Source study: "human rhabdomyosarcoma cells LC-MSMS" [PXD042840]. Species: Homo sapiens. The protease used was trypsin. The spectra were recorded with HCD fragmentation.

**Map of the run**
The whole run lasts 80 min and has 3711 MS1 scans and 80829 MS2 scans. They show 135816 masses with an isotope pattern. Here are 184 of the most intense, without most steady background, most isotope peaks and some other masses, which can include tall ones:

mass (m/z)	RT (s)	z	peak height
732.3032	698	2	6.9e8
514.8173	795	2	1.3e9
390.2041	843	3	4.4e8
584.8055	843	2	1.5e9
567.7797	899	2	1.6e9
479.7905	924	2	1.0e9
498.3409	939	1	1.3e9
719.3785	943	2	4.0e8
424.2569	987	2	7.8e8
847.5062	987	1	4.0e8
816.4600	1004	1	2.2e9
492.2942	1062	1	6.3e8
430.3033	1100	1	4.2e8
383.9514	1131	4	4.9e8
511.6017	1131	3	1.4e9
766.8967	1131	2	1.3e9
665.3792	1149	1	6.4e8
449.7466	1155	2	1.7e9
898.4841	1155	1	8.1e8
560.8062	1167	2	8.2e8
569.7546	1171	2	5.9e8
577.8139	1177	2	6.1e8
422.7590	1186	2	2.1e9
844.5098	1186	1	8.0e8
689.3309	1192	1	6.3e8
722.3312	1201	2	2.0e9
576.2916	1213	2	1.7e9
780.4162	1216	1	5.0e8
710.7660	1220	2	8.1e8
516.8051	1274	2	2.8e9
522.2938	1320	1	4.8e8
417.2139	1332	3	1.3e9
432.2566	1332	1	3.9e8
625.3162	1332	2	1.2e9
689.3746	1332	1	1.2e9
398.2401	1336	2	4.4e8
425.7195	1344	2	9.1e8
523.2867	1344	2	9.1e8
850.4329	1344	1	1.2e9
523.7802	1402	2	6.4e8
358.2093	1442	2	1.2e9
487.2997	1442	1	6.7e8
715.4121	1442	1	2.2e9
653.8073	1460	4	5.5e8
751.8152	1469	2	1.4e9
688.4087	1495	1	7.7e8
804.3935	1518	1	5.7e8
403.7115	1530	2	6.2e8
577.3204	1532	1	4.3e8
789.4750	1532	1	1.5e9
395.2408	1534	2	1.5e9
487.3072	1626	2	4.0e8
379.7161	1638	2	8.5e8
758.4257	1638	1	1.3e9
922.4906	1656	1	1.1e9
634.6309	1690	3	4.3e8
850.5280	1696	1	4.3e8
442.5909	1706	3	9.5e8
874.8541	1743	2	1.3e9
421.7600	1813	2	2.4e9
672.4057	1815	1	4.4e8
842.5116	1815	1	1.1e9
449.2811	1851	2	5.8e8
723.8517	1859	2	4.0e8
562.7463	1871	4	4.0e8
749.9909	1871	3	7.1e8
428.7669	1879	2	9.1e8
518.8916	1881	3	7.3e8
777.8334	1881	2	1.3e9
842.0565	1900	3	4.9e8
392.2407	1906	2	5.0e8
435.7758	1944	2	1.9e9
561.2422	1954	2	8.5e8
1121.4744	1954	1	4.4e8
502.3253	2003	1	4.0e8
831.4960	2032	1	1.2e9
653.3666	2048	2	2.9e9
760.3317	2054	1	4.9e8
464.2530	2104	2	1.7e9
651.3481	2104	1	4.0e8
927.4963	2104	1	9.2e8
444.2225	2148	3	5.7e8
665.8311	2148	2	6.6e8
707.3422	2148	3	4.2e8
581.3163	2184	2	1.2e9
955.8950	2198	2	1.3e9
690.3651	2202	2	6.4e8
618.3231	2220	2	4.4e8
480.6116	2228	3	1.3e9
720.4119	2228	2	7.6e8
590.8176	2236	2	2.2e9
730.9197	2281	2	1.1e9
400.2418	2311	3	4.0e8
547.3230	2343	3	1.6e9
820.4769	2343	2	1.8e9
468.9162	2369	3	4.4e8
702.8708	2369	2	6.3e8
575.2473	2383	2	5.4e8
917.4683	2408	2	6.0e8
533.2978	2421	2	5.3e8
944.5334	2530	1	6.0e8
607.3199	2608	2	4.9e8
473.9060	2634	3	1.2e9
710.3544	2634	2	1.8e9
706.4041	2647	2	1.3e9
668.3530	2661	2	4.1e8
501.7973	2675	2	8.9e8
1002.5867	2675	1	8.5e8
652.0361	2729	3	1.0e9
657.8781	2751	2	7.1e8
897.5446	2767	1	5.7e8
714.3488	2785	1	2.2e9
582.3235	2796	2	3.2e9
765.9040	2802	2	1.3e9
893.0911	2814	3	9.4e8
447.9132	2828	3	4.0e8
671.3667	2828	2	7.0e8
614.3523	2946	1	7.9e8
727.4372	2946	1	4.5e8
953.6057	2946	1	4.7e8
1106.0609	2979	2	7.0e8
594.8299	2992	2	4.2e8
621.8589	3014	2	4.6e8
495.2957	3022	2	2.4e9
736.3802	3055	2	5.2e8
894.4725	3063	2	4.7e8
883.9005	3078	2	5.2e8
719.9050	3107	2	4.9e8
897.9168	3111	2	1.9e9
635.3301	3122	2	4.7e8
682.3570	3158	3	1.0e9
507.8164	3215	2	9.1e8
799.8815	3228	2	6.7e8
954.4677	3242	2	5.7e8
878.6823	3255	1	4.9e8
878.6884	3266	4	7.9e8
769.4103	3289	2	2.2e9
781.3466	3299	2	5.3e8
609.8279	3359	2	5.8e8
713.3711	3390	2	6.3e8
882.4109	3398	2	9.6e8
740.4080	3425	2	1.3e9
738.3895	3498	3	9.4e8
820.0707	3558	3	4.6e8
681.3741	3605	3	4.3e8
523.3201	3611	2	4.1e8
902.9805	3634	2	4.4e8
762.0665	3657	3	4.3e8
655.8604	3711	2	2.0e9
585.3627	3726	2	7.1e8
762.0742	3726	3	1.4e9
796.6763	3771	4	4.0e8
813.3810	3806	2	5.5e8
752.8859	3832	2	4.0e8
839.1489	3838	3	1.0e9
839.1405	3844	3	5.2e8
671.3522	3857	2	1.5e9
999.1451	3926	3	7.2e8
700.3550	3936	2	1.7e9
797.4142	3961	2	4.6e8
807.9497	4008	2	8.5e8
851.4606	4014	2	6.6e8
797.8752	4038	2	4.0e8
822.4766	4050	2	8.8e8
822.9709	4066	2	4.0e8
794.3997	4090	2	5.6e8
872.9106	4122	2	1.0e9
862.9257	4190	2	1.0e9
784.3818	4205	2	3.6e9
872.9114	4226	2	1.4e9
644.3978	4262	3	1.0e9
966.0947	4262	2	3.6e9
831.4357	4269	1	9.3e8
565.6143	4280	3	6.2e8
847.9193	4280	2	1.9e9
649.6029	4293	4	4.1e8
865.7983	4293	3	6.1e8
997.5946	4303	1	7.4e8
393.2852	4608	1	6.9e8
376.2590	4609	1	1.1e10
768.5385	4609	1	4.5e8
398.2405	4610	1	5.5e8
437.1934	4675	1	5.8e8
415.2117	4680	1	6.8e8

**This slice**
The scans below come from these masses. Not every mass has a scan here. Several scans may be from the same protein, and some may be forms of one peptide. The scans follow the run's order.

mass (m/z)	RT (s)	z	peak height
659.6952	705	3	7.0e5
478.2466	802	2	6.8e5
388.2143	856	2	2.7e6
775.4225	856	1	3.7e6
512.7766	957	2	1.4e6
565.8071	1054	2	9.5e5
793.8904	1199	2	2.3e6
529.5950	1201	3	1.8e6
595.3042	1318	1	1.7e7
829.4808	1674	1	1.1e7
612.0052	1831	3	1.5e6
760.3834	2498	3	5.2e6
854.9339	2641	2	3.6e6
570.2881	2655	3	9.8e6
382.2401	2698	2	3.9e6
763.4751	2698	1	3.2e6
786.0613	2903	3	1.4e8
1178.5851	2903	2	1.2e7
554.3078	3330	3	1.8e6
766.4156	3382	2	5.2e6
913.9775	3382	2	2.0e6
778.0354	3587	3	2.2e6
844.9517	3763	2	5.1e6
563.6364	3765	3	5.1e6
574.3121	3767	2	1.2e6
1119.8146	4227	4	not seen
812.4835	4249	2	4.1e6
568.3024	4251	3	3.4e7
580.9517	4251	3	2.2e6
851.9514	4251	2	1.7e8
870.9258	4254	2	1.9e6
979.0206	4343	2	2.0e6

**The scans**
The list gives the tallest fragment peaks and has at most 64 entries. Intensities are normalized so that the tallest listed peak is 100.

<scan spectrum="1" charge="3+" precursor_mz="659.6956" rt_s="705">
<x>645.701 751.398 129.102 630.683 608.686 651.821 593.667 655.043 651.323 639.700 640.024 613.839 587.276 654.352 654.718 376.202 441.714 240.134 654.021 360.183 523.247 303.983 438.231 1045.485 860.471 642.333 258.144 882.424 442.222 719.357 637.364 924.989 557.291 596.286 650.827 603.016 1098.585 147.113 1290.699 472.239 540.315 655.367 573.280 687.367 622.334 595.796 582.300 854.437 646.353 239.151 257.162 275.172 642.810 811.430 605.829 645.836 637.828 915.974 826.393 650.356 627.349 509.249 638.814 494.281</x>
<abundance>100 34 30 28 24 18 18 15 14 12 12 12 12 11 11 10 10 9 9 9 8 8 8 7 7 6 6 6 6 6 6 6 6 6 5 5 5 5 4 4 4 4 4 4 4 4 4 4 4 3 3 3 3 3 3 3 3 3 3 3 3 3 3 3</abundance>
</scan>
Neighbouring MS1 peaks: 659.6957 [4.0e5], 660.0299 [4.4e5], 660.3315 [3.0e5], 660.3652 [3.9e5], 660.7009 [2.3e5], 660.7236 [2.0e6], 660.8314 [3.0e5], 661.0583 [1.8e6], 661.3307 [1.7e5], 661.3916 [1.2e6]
Interpreted peaks:
| m/z | ion |
|---|---|
| 147.113 | y1 +K |
| 557.291 | y5 |
| 654.352 | y6 +P |
| 751.398 | y7 +P |
| 376.202 | y7 2+ |
| 1290.699 | y12 |
| 860.471 | y16 2+ |
| 924.989 | y17 2+ +E |
| 258.144 | b2 +KE |
| 472.239 | b4 +VD |
| 687.367 | b6 +SK |
| 1098.585 | b10 |
| 613.839 | b11 2+ +K |
| 915.974 | b17 2+ |
| 129.102 | y1-H2O |
| 240.134 | b2-H2O |
| 654.021 | precursor-NH3 3+ |
| 540.315 | internal PVSQK |
| 637.364 | internal PVSQKP |
Top candidate: KEVDSKPVSQKPPPPSEK (99%)
Likely co-fragmented peptide: RSSPPGHYYQK, charge 2, m/z 660.33; its peaks: y2 275.172, y3 438.231, b6 582.300, b7 719.357, b8 882.424, b9 1045.485

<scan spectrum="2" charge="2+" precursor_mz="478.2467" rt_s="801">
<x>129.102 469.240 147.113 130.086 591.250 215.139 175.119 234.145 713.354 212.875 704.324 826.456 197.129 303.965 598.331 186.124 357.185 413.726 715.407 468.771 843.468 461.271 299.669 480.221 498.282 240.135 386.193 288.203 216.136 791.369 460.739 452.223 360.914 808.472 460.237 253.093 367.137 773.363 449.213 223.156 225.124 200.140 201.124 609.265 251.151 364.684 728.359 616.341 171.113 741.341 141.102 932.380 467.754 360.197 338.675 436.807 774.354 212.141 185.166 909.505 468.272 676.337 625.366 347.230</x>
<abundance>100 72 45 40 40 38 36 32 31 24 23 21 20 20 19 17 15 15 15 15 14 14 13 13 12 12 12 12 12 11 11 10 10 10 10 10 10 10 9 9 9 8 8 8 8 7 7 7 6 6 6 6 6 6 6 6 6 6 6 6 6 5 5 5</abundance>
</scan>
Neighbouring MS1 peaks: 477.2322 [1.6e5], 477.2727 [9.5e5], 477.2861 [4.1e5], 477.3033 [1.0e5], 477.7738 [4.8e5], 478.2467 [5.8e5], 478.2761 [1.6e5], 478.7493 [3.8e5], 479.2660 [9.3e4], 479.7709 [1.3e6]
Interpreted peaks:
| m/z | ion |
|---|---|
| 147.113 | y1 +K |
| 234.145 | y2 +S |
| 347.230 | y3 +I |
| 461.271 | y4 +N |
| 598.331 | y5 +H |
| 299.669 | y5 2+ |
| 713.354 | y6 +D |
| 357.185 | y6 2+ |
| 413.726 | y7 2+ +L |
| 609.265 | b5 |
| 129.102 | y1-H2O |
| 130.086 | y1-NH3 |
| 216.136 | y2-H2O |
| 225.124 | b2-H2O |
| 591.250 | b5-H2O |
| 791.369 | b7-H2O |
| 215.139 | a2 |
| 469.240 | precursor-H2O 2+ |
| 201.124 | internal IS |
| 253.093 | internal DH |
| 367.137 | internal DHN |
| 452.223 | internal HNIS |
| 480.221 | internal LDHN |
Top candidate: ELDHNISK (99%)

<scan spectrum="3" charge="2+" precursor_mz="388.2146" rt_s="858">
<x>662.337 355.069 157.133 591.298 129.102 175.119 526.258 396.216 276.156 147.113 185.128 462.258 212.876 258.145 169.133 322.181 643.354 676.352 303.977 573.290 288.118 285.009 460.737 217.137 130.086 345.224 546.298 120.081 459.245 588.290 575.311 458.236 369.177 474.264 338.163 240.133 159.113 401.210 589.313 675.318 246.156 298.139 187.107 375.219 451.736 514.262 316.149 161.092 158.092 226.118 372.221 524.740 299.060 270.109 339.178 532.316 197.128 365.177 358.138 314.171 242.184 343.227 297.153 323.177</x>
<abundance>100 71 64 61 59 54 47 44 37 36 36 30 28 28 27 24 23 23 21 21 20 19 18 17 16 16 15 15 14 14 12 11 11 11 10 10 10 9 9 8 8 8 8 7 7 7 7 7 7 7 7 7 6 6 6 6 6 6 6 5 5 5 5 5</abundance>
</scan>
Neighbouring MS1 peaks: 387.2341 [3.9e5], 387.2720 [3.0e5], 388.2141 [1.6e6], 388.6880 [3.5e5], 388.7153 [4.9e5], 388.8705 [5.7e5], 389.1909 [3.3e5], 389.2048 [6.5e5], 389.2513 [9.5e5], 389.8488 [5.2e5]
Interpreted peaks:
| m/z | ion |
|---|---|
| 147.113 | y1 +K |
| 276.156 | y2 +E |
| 375.219 | y3 +V |
| 462.258 | y4 +S |
| 591.298 | y5 +E |
| 662.337 | y6 +A |
| 185.128 | b2 +LA |
| 314.171 | b3 +E |
| 129.102 | y1-H2O |
| 130.086 | y1-NH3 |
| 258.145 | y2-H2O |
| 573.290 | y5-H2O |
| 157.133 | a2 |
| 270.109 | internal AES-H2O |
| 288.118 | internal AES |
| 298.139 | internal ESV-H2O |
| 316.149 | internal ESV |
Top candidate: LAESVEK (99%)

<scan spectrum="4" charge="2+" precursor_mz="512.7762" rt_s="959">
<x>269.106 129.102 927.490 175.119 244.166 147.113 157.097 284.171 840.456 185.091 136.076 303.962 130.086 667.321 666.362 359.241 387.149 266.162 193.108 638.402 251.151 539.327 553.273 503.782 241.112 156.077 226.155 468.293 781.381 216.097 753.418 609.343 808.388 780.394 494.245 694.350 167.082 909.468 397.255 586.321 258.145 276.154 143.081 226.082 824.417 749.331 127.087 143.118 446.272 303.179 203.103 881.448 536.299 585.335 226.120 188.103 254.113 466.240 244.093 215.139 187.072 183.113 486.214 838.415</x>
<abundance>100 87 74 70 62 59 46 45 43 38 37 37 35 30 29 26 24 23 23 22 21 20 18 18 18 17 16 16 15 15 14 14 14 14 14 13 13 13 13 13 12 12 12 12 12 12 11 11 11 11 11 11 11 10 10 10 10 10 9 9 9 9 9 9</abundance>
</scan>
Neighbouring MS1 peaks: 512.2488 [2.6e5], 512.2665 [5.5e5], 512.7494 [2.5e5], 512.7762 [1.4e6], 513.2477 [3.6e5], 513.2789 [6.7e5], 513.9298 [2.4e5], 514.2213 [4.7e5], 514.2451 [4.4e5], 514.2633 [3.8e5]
Interpreted peaks:
| m/z | ion |
|---|---|
| 147.113 | y1 +K |
| 284.171 | y2 +H |
| 397.255 | y3 +L |
| 468.293 | y4 +A |
| 539.327 | y5 +A |
| 638.402 | y6 +V |
| 753.418 | y7 +D |
| 840.456 | y8 +S |
| 927.490 | y9 +S |
| 185.091 | b2 +PS |
| 387.149 | b4 +SD |
| 486.214 | b5 +V |
| 129.102 | y1-H2O |
| 130.086 | y1-NH3 |
| 266.162 | y2-H2O |
| 909.468 | y9-H2O |
| 167.082 | b2-H2O |
| 254.113 | b3-H2O |
| 157.097 | a2 |
Top candidate: PSSDVAALHK (99%)

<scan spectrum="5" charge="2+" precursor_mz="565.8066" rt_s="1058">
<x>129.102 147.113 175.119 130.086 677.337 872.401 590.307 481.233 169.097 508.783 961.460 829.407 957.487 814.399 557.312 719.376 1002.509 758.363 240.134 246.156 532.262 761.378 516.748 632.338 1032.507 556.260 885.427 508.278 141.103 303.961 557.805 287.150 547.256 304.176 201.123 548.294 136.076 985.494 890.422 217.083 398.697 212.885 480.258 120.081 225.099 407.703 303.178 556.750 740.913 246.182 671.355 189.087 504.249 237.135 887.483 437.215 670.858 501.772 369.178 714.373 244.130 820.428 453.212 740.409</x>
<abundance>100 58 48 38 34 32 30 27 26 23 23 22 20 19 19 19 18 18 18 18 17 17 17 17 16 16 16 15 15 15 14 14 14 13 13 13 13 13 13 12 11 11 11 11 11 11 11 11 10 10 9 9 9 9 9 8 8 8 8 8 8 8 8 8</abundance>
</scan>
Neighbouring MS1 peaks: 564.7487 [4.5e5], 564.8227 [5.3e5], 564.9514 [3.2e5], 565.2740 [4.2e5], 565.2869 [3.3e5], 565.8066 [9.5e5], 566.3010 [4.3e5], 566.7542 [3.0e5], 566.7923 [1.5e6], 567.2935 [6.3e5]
Interpreted peaks:
| m/z | ion |
|---|---|
| 147.113 | y1 +K |
| 246.182 | y2 +V |
| 887.483 | y8 |
| 1002.509 | y9 +D |
| 244.130 | b2 +KD |
| 814.399 | b7 |
| 407.703 | b7 2+ |
| 885.427 | b8 +A |
| 129.102 | y1-H2O |
| 130.086 | y1-NH3 |
| 985.494 | y9-NH3 |
| 398.697 | b7-H2O 2+ |
Top candidate: KDQEALEAVK (99%)

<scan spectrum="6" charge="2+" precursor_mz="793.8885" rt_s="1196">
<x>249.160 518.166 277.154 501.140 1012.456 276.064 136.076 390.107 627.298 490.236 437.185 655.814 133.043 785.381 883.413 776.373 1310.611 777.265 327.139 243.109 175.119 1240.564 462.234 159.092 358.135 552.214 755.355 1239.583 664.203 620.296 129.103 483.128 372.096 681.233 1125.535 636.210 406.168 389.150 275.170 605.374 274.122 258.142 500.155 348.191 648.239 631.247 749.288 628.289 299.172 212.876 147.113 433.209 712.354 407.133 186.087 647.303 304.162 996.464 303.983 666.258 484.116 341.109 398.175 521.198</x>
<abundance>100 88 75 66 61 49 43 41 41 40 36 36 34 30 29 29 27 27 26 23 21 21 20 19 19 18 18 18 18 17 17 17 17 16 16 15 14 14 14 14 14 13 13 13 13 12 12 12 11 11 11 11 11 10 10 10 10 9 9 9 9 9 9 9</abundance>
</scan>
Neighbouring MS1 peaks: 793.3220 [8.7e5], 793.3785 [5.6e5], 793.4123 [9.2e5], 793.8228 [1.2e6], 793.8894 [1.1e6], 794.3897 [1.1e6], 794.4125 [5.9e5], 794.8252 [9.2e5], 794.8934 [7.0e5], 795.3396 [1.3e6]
Interpreted peaks:
| m/z | ion |
|---|---|
| 175.119 | y1 +R |
| 433.209 | y4 +NSG |
| 490.236 | y5 +G |
| 627.298 | y6 +H |
| 755.355 | y7 +Q |
| 883.413 | y8 +Q |
| 1012.456 | y9 +E |
| 1125.535 | y10 +I |
| 1239.583 | y11 +N |
| 620.296 | y11 2+ |
| 1310.611 | y12 +A |
| 655.814 | y12 2+ |
| 712.354 | y13 2+ +L |
| 277.154 | b2 +YL |
| 348.191 | b3 +A |
| 462.234 | b4 +N |
| 647.303 | y12-NH3 2+ |
| 249.160 | a2 |
| 785.381 | precursor-NH3 2+ |
| 186.087 | internal AN |
| 299.172 | internal LAN |
| 437.185 | internal QHGN |
| 136.076 | Imm-Y |
Top candidate: YLANIEQQHGNSGR (99%)

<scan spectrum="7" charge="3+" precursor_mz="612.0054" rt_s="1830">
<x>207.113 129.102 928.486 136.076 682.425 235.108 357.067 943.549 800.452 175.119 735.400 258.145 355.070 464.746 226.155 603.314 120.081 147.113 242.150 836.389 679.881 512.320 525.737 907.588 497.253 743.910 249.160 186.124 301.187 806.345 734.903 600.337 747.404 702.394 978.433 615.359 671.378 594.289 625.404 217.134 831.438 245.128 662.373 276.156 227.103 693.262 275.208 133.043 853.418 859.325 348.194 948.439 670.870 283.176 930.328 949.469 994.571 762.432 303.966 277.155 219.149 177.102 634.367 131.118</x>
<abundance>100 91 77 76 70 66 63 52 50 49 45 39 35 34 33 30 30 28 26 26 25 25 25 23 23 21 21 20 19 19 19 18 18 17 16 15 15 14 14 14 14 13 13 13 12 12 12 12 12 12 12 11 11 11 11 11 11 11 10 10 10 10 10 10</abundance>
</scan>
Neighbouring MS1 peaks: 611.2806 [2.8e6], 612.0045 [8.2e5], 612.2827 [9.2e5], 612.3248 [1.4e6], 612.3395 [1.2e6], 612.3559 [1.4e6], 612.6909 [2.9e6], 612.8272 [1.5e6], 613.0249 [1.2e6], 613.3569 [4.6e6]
Interpreted peaks:
| m/z | ion |
|---|---|
| 147.113 | y1 +K |
| 275.208 | y2 +K |
| 943.549 | y8 |
| 615.359 | y11 2+ +TGK |
| 679.881 | y12 2+ +E |
| 743.910 | y13 2+ +Q |
| 800.452 | y14 2+ +L |
| 235.108 | b2 +AY |
| 348.194 | b3 +L |
| 129.102 | y1-H2O |
| 670.870 | y12-H2O 2+ |
| 734.903 | y13-H2O 2+ |
| 735.400 | y13-NH3 2+ |
| 207.113 | a2 |
| 283.176 | internal GKP |
| 136.076 | Imm-Y |
| 671.378 | y12-H2O 2+ isotope |
Top candidate: AYLQETGKPLDETLKK (90%)

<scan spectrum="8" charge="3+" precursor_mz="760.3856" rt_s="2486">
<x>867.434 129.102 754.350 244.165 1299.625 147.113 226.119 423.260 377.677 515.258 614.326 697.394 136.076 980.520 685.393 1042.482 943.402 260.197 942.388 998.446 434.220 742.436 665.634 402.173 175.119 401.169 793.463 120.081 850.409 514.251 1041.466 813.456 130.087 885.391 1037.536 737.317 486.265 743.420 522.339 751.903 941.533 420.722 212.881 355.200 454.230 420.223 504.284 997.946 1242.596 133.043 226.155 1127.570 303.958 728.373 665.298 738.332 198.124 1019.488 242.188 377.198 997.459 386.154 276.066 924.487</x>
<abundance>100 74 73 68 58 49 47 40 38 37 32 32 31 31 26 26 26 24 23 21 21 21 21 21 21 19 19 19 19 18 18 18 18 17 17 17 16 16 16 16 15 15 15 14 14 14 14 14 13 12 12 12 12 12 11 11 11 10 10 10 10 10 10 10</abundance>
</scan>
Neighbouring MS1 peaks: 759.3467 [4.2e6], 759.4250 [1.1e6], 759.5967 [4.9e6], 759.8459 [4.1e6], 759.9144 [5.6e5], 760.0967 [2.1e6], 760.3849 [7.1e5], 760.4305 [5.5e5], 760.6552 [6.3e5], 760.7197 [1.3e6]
Interpreted peaks:
| m/z | ion |
|---|---|
| 147.113 | y1 +K |
| 260.197 | y2 +L |
| 423.260 | y3 +Y |
| 685.393 | y5 +YV |
| 813.456 | y6 +Q |
| 1127.570 | y9 +GEQ |
| 1242.596 | y10 +N(+0.98) |
| 1299.625 | y11 +G |
| 754.350 | b6 |
| 377.677 | b6 2+ |
| 867.434 | b7 +I |
| 434.220 | b7 2+ |
| 980.520 | b8 +I |
| 1037.536 | b9 +G |
| 129.102 | y1-H2O |
| 130.087 | y1-NH3 |
| 242.188 | y2-H2O |
| 924.487 | y7-NH3 |
| 737.317 | b6-NH3 |
| 850.409 | b7-NH3 |
| 198.124 | internal PQ-CO |
| 226.119 | internal PQ |
| 136.076 | Imm-Y |
Top candidate: NPQREEIIGN(+0.98)GEQQYVYLK (99%)

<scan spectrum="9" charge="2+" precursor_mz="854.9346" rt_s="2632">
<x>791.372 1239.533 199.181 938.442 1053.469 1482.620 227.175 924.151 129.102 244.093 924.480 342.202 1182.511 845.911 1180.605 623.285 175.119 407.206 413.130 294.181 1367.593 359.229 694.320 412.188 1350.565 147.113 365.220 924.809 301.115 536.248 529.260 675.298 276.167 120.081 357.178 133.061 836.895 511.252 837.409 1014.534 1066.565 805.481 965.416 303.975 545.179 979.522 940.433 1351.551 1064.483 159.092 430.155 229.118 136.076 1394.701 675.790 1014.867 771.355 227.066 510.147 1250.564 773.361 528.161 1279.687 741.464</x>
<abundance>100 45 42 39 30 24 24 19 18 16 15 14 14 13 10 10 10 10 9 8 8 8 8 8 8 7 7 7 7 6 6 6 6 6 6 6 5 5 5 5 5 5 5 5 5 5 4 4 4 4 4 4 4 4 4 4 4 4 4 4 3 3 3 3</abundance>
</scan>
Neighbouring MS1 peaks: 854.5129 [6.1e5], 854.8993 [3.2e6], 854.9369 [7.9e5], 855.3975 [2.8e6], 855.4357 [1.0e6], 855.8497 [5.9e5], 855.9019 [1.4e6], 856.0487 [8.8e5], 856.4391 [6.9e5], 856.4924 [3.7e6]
Interpreted peaks:
| m/z | ion |
|---|---|
| 147.113 | y1 +K |
| 294.181 | y2 +F |
| 365.220 | y3 +A |
| 979.522 | y9 |
| 1066.565 | y10 +S |
| 1180.605 | y11 +N |
| 1279.687 | y12 +V |
| 1394.701 | y13 +D |
| 529.260 | b5 |
| 129.102 | y1-H2O |
| 412.188 | b4-H2O |
| 511.252 | b5-H2O |
| 773.361 | b15-NH3 2+ |
| 120.081 | Imm-F |
Top candidate: EGKDVNSSSPVMLAFK (90%)
Likely co-fragmented peptide: ILDQGEDFPASEMTR, charge 2, m/z 854.90; its peaks: y1 175.119, b2 227.175, y2 276.167, b3 342.202, y3 407.206, y4 536.248, y5 623.285, y6 694.320, b7 771.355, y7 791.372, y8 938.442, y9 1053.469, y10 1182.511, y11 1239.533, y12 1367.593, y13 1482.620

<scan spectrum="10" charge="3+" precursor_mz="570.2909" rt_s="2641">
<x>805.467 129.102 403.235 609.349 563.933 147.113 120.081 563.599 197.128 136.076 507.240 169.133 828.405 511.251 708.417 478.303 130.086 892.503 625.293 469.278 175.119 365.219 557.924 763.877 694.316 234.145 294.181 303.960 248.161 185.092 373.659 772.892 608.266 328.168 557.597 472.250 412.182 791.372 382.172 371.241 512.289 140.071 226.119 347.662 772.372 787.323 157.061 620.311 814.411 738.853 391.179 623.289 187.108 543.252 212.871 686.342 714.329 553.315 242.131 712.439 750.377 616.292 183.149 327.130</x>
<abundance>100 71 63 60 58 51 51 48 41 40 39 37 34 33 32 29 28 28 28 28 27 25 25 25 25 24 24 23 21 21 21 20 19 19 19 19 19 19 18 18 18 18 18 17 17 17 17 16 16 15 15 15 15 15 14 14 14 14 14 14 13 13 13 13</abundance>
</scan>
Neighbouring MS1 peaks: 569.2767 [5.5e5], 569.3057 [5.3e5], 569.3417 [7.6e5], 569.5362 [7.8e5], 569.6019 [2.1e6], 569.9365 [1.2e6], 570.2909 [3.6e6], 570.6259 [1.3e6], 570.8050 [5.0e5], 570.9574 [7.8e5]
The same neutral mass as scan 9, in a different charge state and at about the same time. Recurring here: scan 9's y1, y2 and y3.
Interpreted peaks:
| m/z | ion |
|---|---|
| 147.113 | y1 +K |
| 294.181 | y2 +F |
| 365.219 | y3 +A |
| 478.303 | y4 +L |
| 609.349 | y5 +M |
| 708.417 | y6 +V |
| 805.467 | y7 +P |
| 403.235 | y7 2+ |
| 892.503 | y8 +S |
| 616.292 | b12 2+ |
| 129.102 | y1-H2O |
| 130.086 | y1-NH3 |
| 412.182 | b4-H2O |
| 511.251 | b5-H2O |
| 625.293 | b6-H2O |
| 328.168 | internal PVM |
| 512.289 | internal PVMLA |
| 120.081 | Imm-F |
Top candidate: EGKDVNSSSPVMLAFK (99%)

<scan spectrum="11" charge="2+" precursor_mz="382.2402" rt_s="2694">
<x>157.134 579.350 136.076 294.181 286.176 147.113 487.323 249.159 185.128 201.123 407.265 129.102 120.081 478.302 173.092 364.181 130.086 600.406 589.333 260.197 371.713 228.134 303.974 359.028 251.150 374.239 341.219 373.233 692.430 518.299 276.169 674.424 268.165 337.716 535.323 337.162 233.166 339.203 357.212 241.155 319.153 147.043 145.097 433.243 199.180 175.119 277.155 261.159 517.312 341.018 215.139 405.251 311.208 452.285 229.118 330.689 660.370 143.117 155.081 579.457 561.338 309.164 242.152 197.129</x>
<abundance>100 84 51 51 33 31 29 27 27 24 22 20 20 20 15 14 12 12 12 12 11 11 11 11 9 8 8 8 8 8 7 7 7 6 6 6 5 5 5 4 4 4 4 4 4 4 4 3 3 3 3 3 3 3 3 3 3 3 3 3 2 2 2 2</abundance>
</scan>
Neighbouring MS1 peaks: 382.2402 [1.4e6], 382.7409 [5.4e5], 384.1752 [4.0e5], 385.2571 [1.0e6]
Interpreted peaks:
| m/z | ion |
|---|---|
| 147.113 | y1 +K |
| 294.181 | y2 +F |
| 407.265 | y3 +L |
| 478.302 | y4 +A |
| 579.350 | y5 +T |
| 692.430 | y6 +L |
| 185.128 | b2 +AL |
| 286.176 | b3 +T |
| 357.212 | b4 +A |
| 129.102 | y1-H2O |
| 130.086 | y1-NH3 |
| 276.169 | y2-H2O |
| 277.155 | y2-NH3 |
| 561.338 | y5-H2O |
| 674.424 | y6-H2O |
| 337.716 | y6-H2O 2+ |
| 268.165 | b3-H2O |
| 339.203 | b4-H2O |
| 452.285 | b5-H2O |
| 157.134 | a2 |
| 373.233 | precursor-H2O 2+ |
| 145.097 | internal TA-CO |
| 155.081 | internal TA-H2O |
| 173.092 | internal TA |
| 197.129 | internal LT-H2O |
| 215.139 | internal LT |
| 233.166 | internal LF-CO |
| 261.159 | internal LF |
| 433.243 | internal TALF |
| 120.081 | Imm-F |
Top candidate: ALTALFK (99%)

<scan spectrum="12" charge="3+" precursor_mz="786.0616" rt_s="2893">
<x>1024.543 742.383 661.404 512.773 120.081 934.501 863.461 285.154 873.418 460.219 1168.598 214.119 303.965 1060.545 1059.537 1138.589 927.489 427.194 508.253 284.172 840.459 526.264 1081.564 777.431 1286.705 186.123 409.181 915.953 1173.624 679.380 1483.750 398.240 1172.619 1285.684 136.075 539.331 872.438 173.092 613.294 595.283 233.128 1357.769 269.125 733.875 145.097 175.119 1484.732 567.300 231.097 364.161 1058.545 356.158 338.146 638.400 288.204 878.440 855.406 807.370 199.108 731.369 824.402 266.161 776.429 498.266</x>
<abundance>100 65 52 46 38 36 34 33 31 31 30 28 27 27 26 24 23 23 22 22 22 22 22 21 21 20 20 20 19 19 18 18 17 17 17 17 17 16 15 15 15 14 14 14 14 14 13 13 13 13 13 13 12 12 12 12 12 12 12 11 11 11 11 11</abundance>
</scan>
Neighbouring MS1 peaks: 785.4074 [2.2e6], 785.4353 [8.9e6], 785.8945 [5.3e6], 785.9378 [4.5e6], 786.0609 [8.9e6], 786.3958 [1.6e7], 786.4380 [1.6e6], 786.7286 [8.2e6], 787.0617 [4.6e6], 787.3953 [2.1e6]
Compared with scan 4, the neutral mass is about 1331.63 Da heavier. Shared peaks include that scan's y2, y5, y6, y8 and y9.
Interpreted peaks:
| m/z | ion |
|---|---|
| 284.172 | y2 +HK |
| 539.331 | y5 +AAL |
| 638.400 | y6 +V |
| 840.459 | y8 +SD |
| 927.489 | y9 +S |
| 1024.543 | y10 +P |
| 512.773 | y10 2+ |
| 1138.589 | y11 +N |
| 1483.750 | y14 +PTF |
| 742.383 | y14 2+ |
| 872.438 | y16 2+ +PY |
| 915.953 | y17 2+ +S |
| 269.125 | b4 |
| 356.158 | b5 +S |
| 427.194 | b6 +A |
| 526.264 | b7 +V |
| 613.294 | b8 +S |
| 873.418 | b10 +PY |
| 266.161 | y2-H2O |
| 733.875 | y14-NH3 2+ |
| 338.146 | b5-H2O |
| 409.181 | b6-H2O |
| 508.253 | b7-H2O |
| 595.283 | b8-H2O |
| 855.406 | b10-H2O |
| 498.266 | a7 |
| 199.108 | internal PT |
| 460.219 | internal PTFN |
| 120.081 | Imm-F |
| 136.075 | Imm-Y |
Top candidate: GGPGSAVSPYPTFNPSSDVAALHK (99%)

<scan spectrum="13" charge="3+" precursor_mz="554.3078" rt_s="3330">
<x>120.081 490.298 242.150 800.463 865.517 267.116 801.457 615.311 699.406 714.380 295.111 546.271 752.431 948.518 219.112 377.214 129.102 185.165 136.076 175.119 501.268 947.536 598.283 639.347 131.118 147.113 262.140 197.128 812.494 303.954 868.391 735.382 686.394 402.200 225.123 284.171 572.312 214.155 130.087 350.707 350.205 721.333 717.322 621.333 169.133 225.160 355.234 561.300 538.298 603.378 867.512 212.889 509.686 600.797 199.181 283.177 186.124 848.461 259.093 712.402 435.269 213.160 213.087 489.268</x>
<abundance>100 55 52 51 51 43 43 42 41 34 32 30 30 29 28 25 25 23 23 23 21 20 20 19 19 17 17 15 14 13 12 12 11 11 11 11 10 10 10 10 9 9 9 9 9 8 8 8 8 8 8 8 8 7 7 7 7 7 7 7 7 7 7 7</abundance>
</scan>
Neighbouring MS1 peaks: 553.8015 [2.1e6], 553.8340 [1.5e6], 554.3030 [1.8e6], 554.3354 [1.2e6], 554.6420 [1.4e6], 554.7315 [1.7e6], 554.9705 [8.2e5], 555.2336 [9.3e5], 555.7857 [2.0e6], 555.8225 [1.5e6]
Interpreted peaks:
| m/z | ion |
|---|---|
| 175.119 | y1 +R |
| 377.214 | y3 +TT |
| 490.298 | y4 +L |
| 603.378 | y5 +I |
| 800.463 | y7 +NT(-18.01) |
| 947.536 | y8 +F |
| 186.124 | b2 +KG |
| 402.200 | b4 +TD |
| 501.268 | b5 +V |
| 615.311 | b6 +N |
| 714.380 | b7 +V |
| 572.312 | y10-NH3 2+ |
| 598.283 | b6-NH3 |
| 735.382 | b14-NH3 2+ |
| 120.081 | Imm-F |
Top candidate: KGTDVNVFNT(-18.01)ILTTR (85%)

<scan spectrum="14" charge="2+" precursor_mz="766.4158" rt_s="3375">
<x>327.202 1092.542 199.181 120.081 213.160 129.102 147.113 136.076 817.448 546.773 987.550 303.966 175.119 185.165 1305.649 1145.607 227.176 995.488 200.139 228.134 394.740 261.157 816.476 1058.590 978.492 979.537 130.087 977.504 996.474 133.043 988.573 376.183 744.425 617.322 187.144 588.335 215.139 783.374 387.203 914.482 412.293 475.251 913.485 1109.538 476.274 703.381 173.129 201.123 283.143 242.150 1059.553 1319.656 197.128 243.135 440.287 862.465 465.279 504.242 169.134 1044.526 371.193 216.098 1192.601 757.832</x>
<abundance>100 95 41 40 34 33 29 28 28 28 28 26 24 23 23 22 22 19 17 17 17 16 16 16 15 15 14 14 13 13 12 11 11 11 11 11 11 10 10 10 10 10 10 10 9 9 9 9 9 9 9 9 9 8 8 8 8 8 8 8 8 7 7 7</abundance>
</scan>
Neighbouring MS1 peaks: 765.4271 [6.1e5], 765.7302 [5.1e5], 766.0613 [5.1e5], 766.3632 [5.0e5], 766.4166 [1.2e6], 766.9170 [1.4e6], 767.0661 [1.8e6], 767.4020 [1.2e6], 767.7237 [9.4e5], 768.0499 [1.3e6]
Interpreted peaks:
| m/z | ion |
|---|---|
| 175.119 | y1 +R |
| 504.242 | y4 +AEE |
| 617.322 | y5 +L |
| 817.448 | y7 +SL |
| 987.550 | y9 +GL |
| 1058.590 | y10 +A |
| 1145.607 | y11 +S |
| 1305.649 | y12 +C(+57.02) |
| 227.176 | b2 +II |
| 387.203 | b3 +C(+57.02) |
| 913.485 | y8-NH3 |
| 199.181 | a2 |
| 216.098 | internal SAG |
| 242.150 | internal AGL |
| 133.043 | Imm-C(cam) |
| 914.482 | y8-NH3 isotope |
Top candidate: IIC(+57.02)SAGLSLLAEER (98%)
Likely co-fragmented peptide: VLNLPPNTIMEYK, charge 2, m/z 766.42; its peaks: y1 147.113, b2 213.160, b3 327.202, b4 440.287, y8 995.488, y9 1092.542

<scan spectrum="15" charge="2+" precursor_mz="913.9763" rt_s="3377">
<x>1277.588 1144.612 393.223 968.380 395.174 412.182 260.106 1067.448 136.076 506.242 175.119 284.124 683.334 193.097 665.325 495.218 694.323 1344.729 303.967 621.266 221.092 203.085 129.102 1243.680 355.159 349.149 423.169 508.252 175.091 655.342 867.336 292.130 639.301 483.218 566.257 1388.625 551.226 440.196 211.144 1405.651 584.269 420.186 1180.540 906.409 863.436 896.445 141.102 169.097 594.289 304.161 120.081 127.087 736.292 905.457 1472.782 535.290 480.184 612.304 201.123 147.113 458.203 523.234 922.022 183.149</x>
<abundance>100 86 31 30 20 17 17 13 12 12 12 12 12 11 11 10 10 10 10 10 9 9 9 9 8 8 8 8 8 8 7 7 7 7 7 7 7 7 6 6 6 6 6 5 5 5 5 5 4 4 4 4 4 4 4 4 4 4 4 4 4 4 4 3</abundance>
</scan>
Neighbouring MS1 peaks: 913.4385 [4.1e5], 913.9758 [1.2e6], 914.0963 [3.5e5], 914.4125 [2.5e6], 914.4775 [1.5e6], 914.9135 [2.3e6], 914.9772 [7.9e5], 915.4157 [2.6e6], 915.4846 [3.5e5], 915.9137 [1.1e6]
Interpreted peaks:
| m/z | ion |
|---|---|
| 175.119 | y1 +R |
| 393.223 | y3 +AF |
| 508.252 | y4 +N(+0.98) |
| 863.436 | y7 +NLQ |
| 1144.612 | y10 +PAL |
| 1243.680 | y11 +V |
| 1344.729 | y12 +T |
| 1472.782 | y13 +Q |
| 169.097 | b2 +AP |
| 355.159 | b4 +GE |
| 483.218 | b5 +Q |
| 584.269 | b6 +T |
| 683.334 | b7 +V |
| 566.257 | b6-H2O |
| 665.325 | b7-H2O |
| 141.102 | a2 |
| 655.342 | a7 |
| 905.457 | precursor-NH3 2+ |
| 284.124 | internal PGE |
| 412.182 | internal PGEQ |
| 120.081 | Imm-F |
Top candidate: APGEQTVPALNLQN(+0.98)AFR (98%)

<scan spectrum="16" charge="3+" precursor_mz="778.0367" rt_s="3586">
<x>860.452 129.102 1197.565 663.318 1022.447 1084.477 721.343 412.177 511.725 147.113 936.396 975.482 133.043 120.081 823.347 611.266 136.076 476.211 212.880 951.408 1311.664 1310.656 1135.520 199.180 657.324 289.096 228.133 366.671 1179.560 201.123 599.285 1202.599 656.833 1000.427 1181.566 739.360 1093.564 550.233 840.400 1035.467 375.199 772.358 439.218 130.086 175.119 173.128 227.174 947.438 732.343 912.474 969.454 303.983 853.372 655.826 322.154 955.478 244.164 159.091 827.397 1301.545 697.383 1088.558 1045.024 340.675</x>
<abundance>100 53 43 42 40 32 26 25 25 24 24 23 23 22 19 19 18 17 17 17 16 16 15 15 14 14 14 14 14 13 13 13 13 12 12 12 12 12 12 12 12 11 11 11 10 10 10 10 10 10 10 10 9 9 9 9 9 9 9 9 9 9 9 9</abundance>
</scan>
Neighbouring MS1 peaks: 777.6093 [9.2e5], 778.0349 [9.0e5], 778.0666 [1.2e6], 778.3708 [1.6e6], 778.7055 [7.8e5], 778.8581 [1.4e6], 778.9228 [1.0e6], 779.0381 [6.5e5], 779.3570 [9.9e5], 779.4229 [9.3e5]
Interpreted peaks:
| m/z | ion |
|---|---|
| 147.113 | y1 +K |
| 439.218 | y3 +YE |
| 611.266 | y5 +GD |
| 739.360 | y6 +K |
| 840.400 | y7 +T |
| 969.454 | y8 +E |
| 1084.477 | y9 +D |
| 1197.565 | y10 +L |
| 599.285 | y10 2+ |
| 1310.656 | y11 +I |
| 655.826 | y11 2+ |
| 550.233 | b5 |
| 663.318 | b6 +L |
| 823.347 | b7 +C(+57.02) |
| 951.408 | b8 +Q |
| 1022.447 | b9 +A |
| 1135.520 | b10 +I |
| 947.438 | b17 2+ |
| 129.102 | y1-H2O |
| 130.086 | y1-NH3 |
| 721.343 | y6-H2O |
| 1179.560 | y10-H2O |
| 772.358 | precursor-NH3 3+ |
| 133.043 | Imm-C(cam) |
| 136.076 | Imm-Y |
| 1311.664 | y11 isotope |
Top candidate: M(+15.99)YGIS(-18.01)LC(+57.02)QAILDETKGDYEK (85%)

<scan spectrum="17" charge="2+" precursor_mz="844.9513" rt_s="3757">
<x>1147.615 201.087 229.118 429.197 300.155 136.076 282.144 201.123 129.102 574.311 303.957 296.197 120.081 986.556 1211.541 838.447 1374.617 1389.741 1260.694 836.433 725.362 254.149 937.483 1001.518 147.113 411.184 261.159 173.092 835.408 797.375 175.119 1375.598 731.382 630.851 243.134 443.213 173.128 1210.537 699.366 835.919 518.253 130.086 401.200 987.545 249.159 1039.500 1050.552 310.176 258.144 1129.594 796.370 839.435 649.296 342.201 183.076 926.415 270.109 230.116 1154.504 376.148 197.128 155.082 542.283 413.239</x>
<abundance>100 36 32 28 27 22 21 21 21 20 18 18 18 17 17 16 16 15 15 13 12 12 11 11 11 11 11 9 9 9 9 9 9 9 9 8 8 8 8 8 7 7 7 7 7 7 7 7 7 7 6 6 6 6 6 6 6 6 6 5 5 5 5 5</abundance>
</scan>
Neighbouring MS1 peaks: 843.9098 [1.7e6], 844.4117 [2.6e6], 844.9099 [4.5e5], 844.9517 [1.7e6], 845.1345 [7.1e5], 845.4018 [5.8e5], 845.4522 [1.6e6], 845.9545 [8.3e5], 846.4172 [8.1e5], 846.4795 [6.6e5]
Interpreted peaks:
| m/z | ion |
|---|---|
| 147.113 | y1 +K |
| 310.176 | y2 +Y |
| 699.366 | y5 +FEL |
| 836.433 | y6 +H |
| 937.483 | y7 +T |
| 1050.552 | y8 +L |
| 1147.615 | y9 +P |
| 574.311 | y9 2+ |
| 1260.694 | y10 +L |
| 630.851 | y10 2+ |
| 1389.741 | y11 +E |
| 201.087 | b2 +EA |
| 300.155 | b3 +V |
| 429.197 | b4 +E |
| 542.283 | b5 +L |
| 129.102 | y1-H2O |
| 130.086 | y1-NH3 |
| 1129.594 | y9-H2O |
| 183.076 | b2-H2O |
| 282.144 | b3-H2O |
| 411.184 | b4-H2O |
| 173.092 | a2 |
| 401.200 | a4 |
| 201.123 | internal VE-CO |
| 229.118 | internal VE |
| 243.134 | internal EL |
| 342.201 | internal VEL |
| 413.239 | internal AVEL |
| 725.362 | internal PLTHFE |
| 120.081 | Imm-F |
| 136.076 | Imm-Y |
Top candidate: EAVELPLTHFELYK (99%)

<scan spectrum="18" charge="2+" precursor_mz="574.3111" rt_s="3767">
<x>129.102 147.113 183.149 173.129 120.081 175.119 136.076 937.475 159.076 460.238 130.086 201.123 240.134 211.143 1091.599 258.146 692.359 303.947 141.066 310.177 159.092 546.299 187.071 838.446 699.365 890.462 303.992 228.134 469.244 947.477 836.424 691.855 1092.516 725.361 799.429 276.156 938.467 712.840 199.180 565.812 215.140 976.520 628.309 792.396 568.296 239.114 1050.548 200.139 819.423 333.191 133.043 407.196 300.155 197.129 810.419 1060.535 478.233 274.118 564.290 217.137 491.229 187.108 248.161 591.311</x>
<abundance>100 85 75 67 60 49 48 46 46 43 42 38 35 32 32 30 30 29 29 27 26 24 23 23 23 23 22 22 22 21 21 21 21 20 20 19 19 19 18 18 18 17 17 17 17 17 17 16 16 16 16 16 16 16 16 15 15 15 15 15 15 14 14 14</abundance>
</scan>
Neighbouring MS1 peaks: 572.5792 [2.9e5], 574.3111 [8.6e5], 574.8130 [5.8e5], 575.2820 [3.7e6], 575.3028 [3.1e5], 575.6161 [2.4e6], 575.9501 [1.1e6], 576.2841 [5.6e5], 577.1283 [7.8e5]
Against scan 17, the neutral mass is about 541.28 Da lighter. Recurring here: scan 17's y1, y2, y5, y6, y7 and y8.
Interpreted peaks:
| m/z | ion |
|---|---|
| 147.113 | y1 +K |
| 310.177 | y2 +Y |
| 699.365 | y5 +FEL |
| 836.424 | y6 +H |
| 937.475 | y7 +T |
| 469.244 | y7 2+ |
| 1050.548 | y8 +L |
| 211.143 | b2 +PL |
| 725.361 | b6 |
| 838.446 | b7 +L |
| 129.102 | y1-H2O |
| 130.086 | y1-NH3 |
| 460.238 | y7-H2O 2+ |
| 183.149 | a2 |
| 120.081 | Imm-F |
| 136.076 | Imm-Y |
Top candidate: PLTHFELYK (99%)

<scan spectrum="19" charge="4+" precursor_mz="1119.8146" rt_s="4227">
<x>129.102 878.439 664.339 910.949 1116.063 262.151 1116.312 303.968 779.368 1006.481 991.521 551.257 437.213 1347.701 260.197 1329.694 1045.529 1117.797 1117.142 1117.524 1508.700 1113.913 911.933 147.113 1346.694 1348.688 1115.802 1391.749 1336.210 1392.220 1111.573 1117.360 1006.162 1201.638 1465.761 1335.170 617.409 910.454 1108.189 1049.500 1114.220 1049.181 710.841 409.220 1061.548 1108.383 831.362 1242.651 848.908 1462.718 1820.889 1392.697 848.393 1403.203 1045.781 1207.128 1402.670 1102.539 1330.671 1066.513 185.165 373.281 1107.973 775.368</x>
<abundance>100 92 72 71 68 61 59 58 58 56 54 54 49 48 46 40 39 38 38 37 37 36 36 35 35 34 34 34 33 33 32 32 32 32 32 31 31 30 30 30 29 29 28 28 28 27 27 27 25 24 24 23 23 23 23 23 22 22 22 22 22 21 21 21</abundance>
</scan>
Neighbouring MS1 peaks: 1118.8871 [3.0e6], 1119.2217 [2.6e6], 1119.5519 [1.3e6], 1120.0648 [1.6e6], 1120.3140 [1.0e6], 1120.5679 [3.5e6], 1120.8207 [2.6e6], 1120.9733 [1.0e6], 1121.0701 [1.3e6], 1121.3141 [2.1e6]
Interpreted peaks:
| m/z | ion |
|---|---|
| 147.113 | y1 +K |
| 260.197 | y2 +I |
| 373.281 | y3 +L |
| 617.409 | y5 +IM |
| 1346.694 | y12 |
| 910.454 | y16 2+ |
| 437.213 | b4 |
| 551.257 | b5 +N |
| 664.339 | b6 +I |
| 779.368 | b7 +D |
| 878.439 | b8 +V |
| 991.521 | b9 +L |
| 710.841 | b13 2+ |
| 848.393 | b15 2+ +QF |
| 129.102 | y1-H2O |
| 1102.539 | b10-H2O |
| 1402.670 | b13-H2O |
| 1201.638 | b22-NH3 2+ |
| 409.220 | a4 |
| 1347.701 | y12 isotope |
Top candidate: LGEHNIDVLEGNEQFINAAKIITHPNFN(+0.98)GNTLDNDIMLIK (60%); LGEHNIDVLEGNEQFINAAKIITHPN(+0.98)FNGNTLDNDIMLIK (15%); LGEHNIDVLEGNEQFINAAKIITHPNFNGNTLDN(+0.98)DIMLIK (5%); LGEHNIDVLEGNEQFINAAKIITHPNFNGN(+0.98)TLDNDIMLIK (5%)
The site of the modification is ambiguous.

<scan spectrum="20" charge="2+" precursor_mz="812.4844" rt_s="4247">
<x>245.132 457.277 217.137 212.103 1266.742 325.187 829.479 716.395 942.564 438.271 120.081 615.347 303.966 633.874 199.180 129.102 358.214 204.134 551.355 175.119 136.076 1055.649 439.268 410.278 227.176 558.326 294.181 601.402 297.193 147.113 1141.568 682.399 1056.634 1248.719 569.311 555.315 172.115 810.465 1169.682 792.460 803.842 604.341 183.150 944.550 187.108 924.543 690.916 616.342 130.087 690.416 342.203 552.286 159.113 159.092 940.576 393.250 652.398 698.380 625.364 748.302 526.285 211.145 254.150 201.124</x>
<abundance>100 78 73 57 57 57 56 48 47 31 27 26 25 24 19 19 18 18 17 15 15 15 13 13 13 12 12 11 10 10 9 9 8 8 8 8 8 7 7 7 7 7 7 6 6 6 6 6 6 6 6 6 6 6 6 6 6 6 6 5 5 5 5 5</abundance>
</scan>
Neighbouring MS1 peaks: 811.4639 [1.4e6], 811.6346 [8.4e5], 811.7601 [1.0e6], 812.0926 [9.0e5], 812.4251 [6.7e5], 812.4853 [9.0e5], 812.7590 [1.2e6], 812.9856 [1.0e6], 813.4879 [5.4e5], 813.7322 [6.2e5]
Interpreted peaks:
| m/z | ion |
|---|---|
| 147.113 | y1 +K |
| 204.134 | y2 +G |
| 457.277 | y5 +PGV |
| 558.326 | y6 +T |
| 615.347 | y7 +G |
| 716.395 | y8 +T |
| 829.479 | y9 +L |
| 942.564 | y10 +L |
| 1055.649 | y11 +I |
| 1169.682 | y12 +N |
| 1266.742 | y13 +P |
| 633.874 | y13 2+ |
| 690.416 | y14 2+ +L |
| 245.132 | b2 +ML |
| 358.214 | b3 +L |
| 569.311 | b5 +PN |
| 682.399 | b6 +I |
| 129.102 | y1-H2O |
| 130.087 | y1-NH3 |
| 187.108 | y2-NH3 |
| 698.380 | y8-H2O |
| 924.543 | y10-H2O |
| 625.364 | y13-NH3 2+ |
| 552.286 | b5-NH3 |
| 217.137 | a2 |
| 183.150 | internal LP-CO |
| 199.180 | internal LL-CO |
| 211.145 | internal LP |
| 212.103 | internal PN |
| 227.176 | internal LL |
| 254.150 | internal PGV |
| 325.187 | internal LPN |
| 438.271 | internal LLPN |
| 551.355 | internal PNILL |
| 652.398 | internal PNILLT |
| 690.916 | y14 2+ isotope |
Top candidate: MLLPNILLTGTPGVGK (99%)

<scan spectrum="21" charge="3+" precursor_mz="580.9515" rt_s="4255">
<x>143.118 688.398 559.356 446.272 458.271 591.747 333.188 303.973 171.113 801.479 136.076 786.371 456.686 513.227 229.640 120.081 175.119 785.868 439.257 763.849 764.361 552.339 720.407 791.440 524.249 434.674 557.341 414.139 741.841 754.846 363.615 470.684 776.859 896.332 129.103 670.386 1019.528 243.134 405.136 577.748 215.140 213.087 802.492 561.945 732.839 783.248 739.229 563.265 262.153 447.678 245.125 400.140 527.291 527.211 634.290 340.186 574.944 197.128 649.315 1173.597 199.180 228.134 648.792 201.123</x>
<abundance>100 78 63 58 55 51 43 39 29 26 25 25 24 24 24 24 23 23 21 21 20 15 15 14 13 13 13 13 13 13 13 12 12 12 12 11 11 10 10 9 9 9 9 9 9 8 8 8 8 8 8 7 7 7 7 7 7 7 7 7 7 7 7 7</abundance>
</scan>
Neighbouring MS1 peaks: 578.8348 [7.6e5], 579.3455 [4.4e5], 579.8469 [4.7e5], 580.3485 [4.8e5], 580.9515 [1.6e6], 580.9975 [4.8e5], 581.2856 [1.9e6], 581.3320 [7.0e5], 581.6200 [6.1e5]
Interpreted peaks:
| m/z | ion |
|---|---|
| 175.119 | y1 +R |
| 262.153 | y2 +S |
| 333.188 | y3 +A |
| 446.272 | y4 +L |
| 559.356 | y5 +I |
| 688.398 | y6 +E |
| 801.479 | y7 +I |
| 649.315 | y11 2+ |
| 785.868 | y14 2+ +GTD |
| 524.249 | y14 3+ |
| 561.945 | y15 3+ +L |
| 171.113 | b2 +GL |
| 228.134 | b3 +G |
| 245.125 | y2-NH3 |
| 670.386 | y6-H2O |
| 776.859 | y14-H2O 2+ |
| 143.118 | a2 |
| 574.944 | precursor-H2O 3+ |
| 197.128 | internal TL-H2O |
| 215.140 | internal TL |
| 243.134 | internal IE |
| 786.371 | y14 2+ isotope |
Top candidate: GLGTDEDTLIEILASR with a calcium ion in place of two protons (+37.947 Da); the site is not settled (90%)

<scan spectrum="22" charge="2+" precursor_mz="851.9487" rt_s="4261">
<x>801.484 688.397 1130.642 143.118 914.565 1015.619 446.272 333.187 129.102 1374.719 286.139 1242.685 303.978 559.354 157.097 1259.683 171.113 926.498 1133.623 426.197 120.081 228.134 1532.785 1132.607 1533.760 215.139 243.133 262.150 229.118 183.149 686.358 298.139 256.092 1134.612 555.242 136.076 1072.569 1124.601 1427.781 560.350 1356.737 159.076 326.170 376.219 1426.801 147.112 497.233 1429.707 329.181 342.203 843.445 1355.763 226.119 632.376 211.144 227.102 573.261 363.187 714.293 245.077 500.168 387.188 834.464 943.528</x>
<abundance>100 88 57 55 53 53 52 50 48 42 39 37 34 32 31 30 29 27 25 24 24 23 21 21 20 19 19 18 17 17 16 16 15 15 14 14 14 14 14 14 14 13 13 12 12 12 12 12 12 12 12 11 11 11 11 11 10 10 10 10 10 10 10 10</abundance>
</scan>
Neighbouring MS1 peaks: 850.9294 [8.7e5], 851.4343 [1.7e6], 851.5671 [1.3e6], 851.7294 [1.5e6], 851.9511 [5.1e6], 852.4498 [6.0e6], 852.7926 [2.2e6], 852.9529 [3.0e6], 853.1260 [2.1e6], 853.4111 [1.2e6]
Compared with scan 21, this peptide measures about 37.95 Da lighter. The peaks in common include scan 21's b2, b3, y2, y3, y4, y5, y6 and y7.
Interpreted peaks:
| m/z | ion |
|---|---|
| 262.150 | y2 +SR |
| 333.187 | y3 +A |
| 446.272 | y4 +L |
| 559.354 | y5 +I |
| 688.397 | y6 +E |
| 801.484 | y7 +I |
| 914.565 | y8 +L |
| 1015.619 | y9 +T |
| 1130.642 | y10 +D |
| 1259.683 | y11 +E |
| 1374.719 | y12 +D |
| 1532.785 | y14 +GT |
| 171.113 | b2 +GL |
| 228.134 | b3 +G |
| 329.181 | b4 +T |
| 426.197 | b5-H2O |
| 555.242 | b6-H2O |
| 143.118 | a2 |
| 843.445 | precursor-NH3 2+ |
| 159.076 | internal GT |
| 215.139 | internal TL |
| 243.133 | internal IE |
| 245.077 | internal DE |
| 387.188 | internal LGTD |
Top candidate: GLGTDEDTLIEILASR (99%)
Likely co-fragmented peptide: GVEITGFPEAQALGLEVFHAGTALK, charge 3, m/z 852.46; its peaks: y1 147.112, b2 157.097, b3 286.139, y12 1242.685, y13 1355.763, y14 1426.801

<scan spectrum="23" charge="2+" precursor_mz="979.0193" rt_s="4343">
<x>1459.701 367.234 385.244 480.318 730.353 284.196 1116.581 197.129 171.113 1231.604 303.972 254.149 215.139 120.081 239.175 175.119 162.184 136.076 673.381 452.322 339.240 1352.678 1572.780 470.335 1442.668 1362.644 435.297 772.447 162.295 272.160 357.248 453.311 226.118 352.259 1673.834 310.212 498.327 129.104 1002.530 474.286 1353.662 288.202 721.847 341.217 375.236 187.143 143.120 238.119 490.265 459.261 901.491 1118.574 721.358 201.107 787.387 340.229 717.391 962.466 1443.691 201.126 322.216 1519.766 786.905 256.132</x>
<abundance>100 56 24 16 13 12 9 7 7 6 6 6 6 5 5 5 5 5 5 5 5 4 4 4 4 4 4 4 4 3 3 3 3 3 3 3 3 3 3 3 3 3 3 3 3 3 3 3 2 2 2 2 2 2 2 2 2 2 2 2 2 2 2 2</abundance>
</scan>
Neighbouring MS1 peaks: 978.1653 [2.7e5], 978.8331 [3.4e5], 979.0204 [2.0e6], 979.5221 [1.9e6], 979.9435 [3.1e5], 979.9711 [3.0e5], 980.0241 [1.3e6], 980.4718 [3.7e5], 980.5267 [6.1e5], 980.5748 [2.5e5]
Interpreted peaks:
| m/z | ion |
|---|---|
| 175.119 | y1 +R |
| 288.202 | y2 +L |
| 474.286 | y3 +W |
| 673.381 | y5 +AQ |
| 772.447 | y6 +V |
| 901.491 | y7 +E |
| 1002.530 | y8 +T |
| 1116.581 | y9 +N |
| 1231.604 | y10 +D |
| 1362.644 | y11 +M |
| 1459.701 | y12 +P |
| 730.353 | y12 2+ |
| 1572.780 | y13 +I |
| 786.905 | y13 2+ |
| 1673.834 | y14 +T |
| 171.113 | b2 +GL |
| 284.196 | b3 +L |
| 385.244 | b4 +T |
| 498.327 | b5 +I |
| 1442.668 | y12-NH3 |
| 721.358 | y12-H2O 2+ |
| 721.847 | y12-NH3 2+ |
| 367.234 | b4-H2O |
| 480.318 | b5-H2O |
| 143.120 | a2 |
| 357.248 | a4 |
| 470.335 | a5 |
| 187.143 | internal LT-CO |
| 197.129 | internal LT-H2O |
| 215.139 | internal LT |
Top candidate: GLLTIPMDNTEVAQWLR (99%)

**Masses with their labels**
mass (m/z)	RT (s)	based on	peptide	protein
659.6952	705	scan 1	KEVDSKPVSQKPPPPSEK	BAG3
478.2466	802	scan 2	ELDHNISK	SMC2
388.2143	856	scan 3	LAESVEK	SUPT16H
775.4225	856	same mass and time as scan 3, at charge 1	LAESVEK	SUPT16H
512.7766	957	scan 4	PSSDVAALHK	ANXA1
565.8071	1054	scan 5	KDQEALEAVK	SMC2
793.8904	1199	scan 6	YLANIEQQHGNSGR	NUP50
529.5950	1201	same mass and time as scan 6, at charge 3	YLANIEQQHGNSGR	NUP50
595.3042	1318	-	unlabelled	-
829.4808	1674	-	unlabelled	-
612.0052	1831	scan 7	AYLQETGKPLDETLKK	ANXA1
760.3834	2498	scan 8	NPQREEIIGN(+0.98)GEQQYVYLK	LACTB2
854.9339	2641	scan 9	EGKDVNSSSPVMLAFK	TSNAX
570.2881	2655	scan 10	EGKDVNSSSPVMLAFK	TSNAX
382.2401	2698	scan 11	ALTALFK	ATXN10
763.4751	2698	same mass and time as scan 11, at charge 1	ALTALFK	ATXN10
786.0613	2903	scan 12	GGPGSAVSPYPTFNPSSDVAALHK	ANXA1
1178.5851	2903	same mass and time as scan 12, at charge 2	GGPGSAVSPYPTFNPSSDVAALHK	ANXA1
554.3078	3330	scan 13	KGTDVNVFNT(-18.01)ILTTR	ANXA1
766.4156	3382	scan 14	IIC(+57.02)SAGLSLLAEER	NTMT1
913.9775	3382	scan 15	APGEQTVPALNLQN(+0.98)AFR	SUPT16H
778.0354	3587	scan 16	M(+15.99)YGIS(-18.01)LC(+57.02)QAILDETKGDYEK	ANXA1
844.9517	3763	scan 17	EAVELPLTHFELYK	PSMC4
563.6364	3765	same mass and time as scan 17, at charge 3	EAVELPLTHFELYK	PSMC4
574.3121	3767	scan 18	PLTHFELYK	PSMC4
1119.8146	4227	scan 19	LGEHNIDVLEGNEQFINAAKIITHPNFN(+0.98)GNTLDNDIMLIK (site uncertain)	Trypsin (P00761) of Sus scrofa, a contaminant
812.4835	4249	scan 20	MLLPNILLTGTPGVGK	AK6
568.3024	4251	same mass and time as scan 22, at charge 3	GLGTDEDTLIEILASR	ANXA1
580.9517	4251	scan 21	GLGTDEDTLIEILASR with a calcium ion in place of two protons (+37.947 Da) (unlocalised)	ANXA1
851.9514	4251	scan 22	GLGTDEDTLIEILASR	ANXA1
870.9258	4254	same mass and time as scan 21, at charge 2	GLGTDEDTLIEILASR with a calcium ion in place of two protons (+37.947 Da) (unlocalised)	ANXA1
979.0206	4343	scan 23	GLLTIPMDNTEVAQWLR	GBF1

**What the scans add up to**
- Scans 2 and 5: 2 peptides of Structural maintenance of chromosomes protein 2 (SMC2, O95347). These scans cover residues 446-455 and 912-919 of its 1197 residues.
- Scans 3 and 15: 2 peptides of FACT complex subunit SPT16 (SUPT16H, Q9Y5B9). These scans cover residues 217-223 and 607-623 of its 1047 residues.
- Scans 4, 7, 12, 13, 16, 21 and 22: 6 peptides of Annexin A1 (ANXA1, P04083). These scans cover residues 30-53, 83-98, 129-144, 214-228 and 318-337 of its 346 residues.
- Scans 17 and 18: 2 peptides of 26S proteasome regulatory subunit 6B (PSMC4, P43686). These scans cover residues 179-192 of its 418 residues.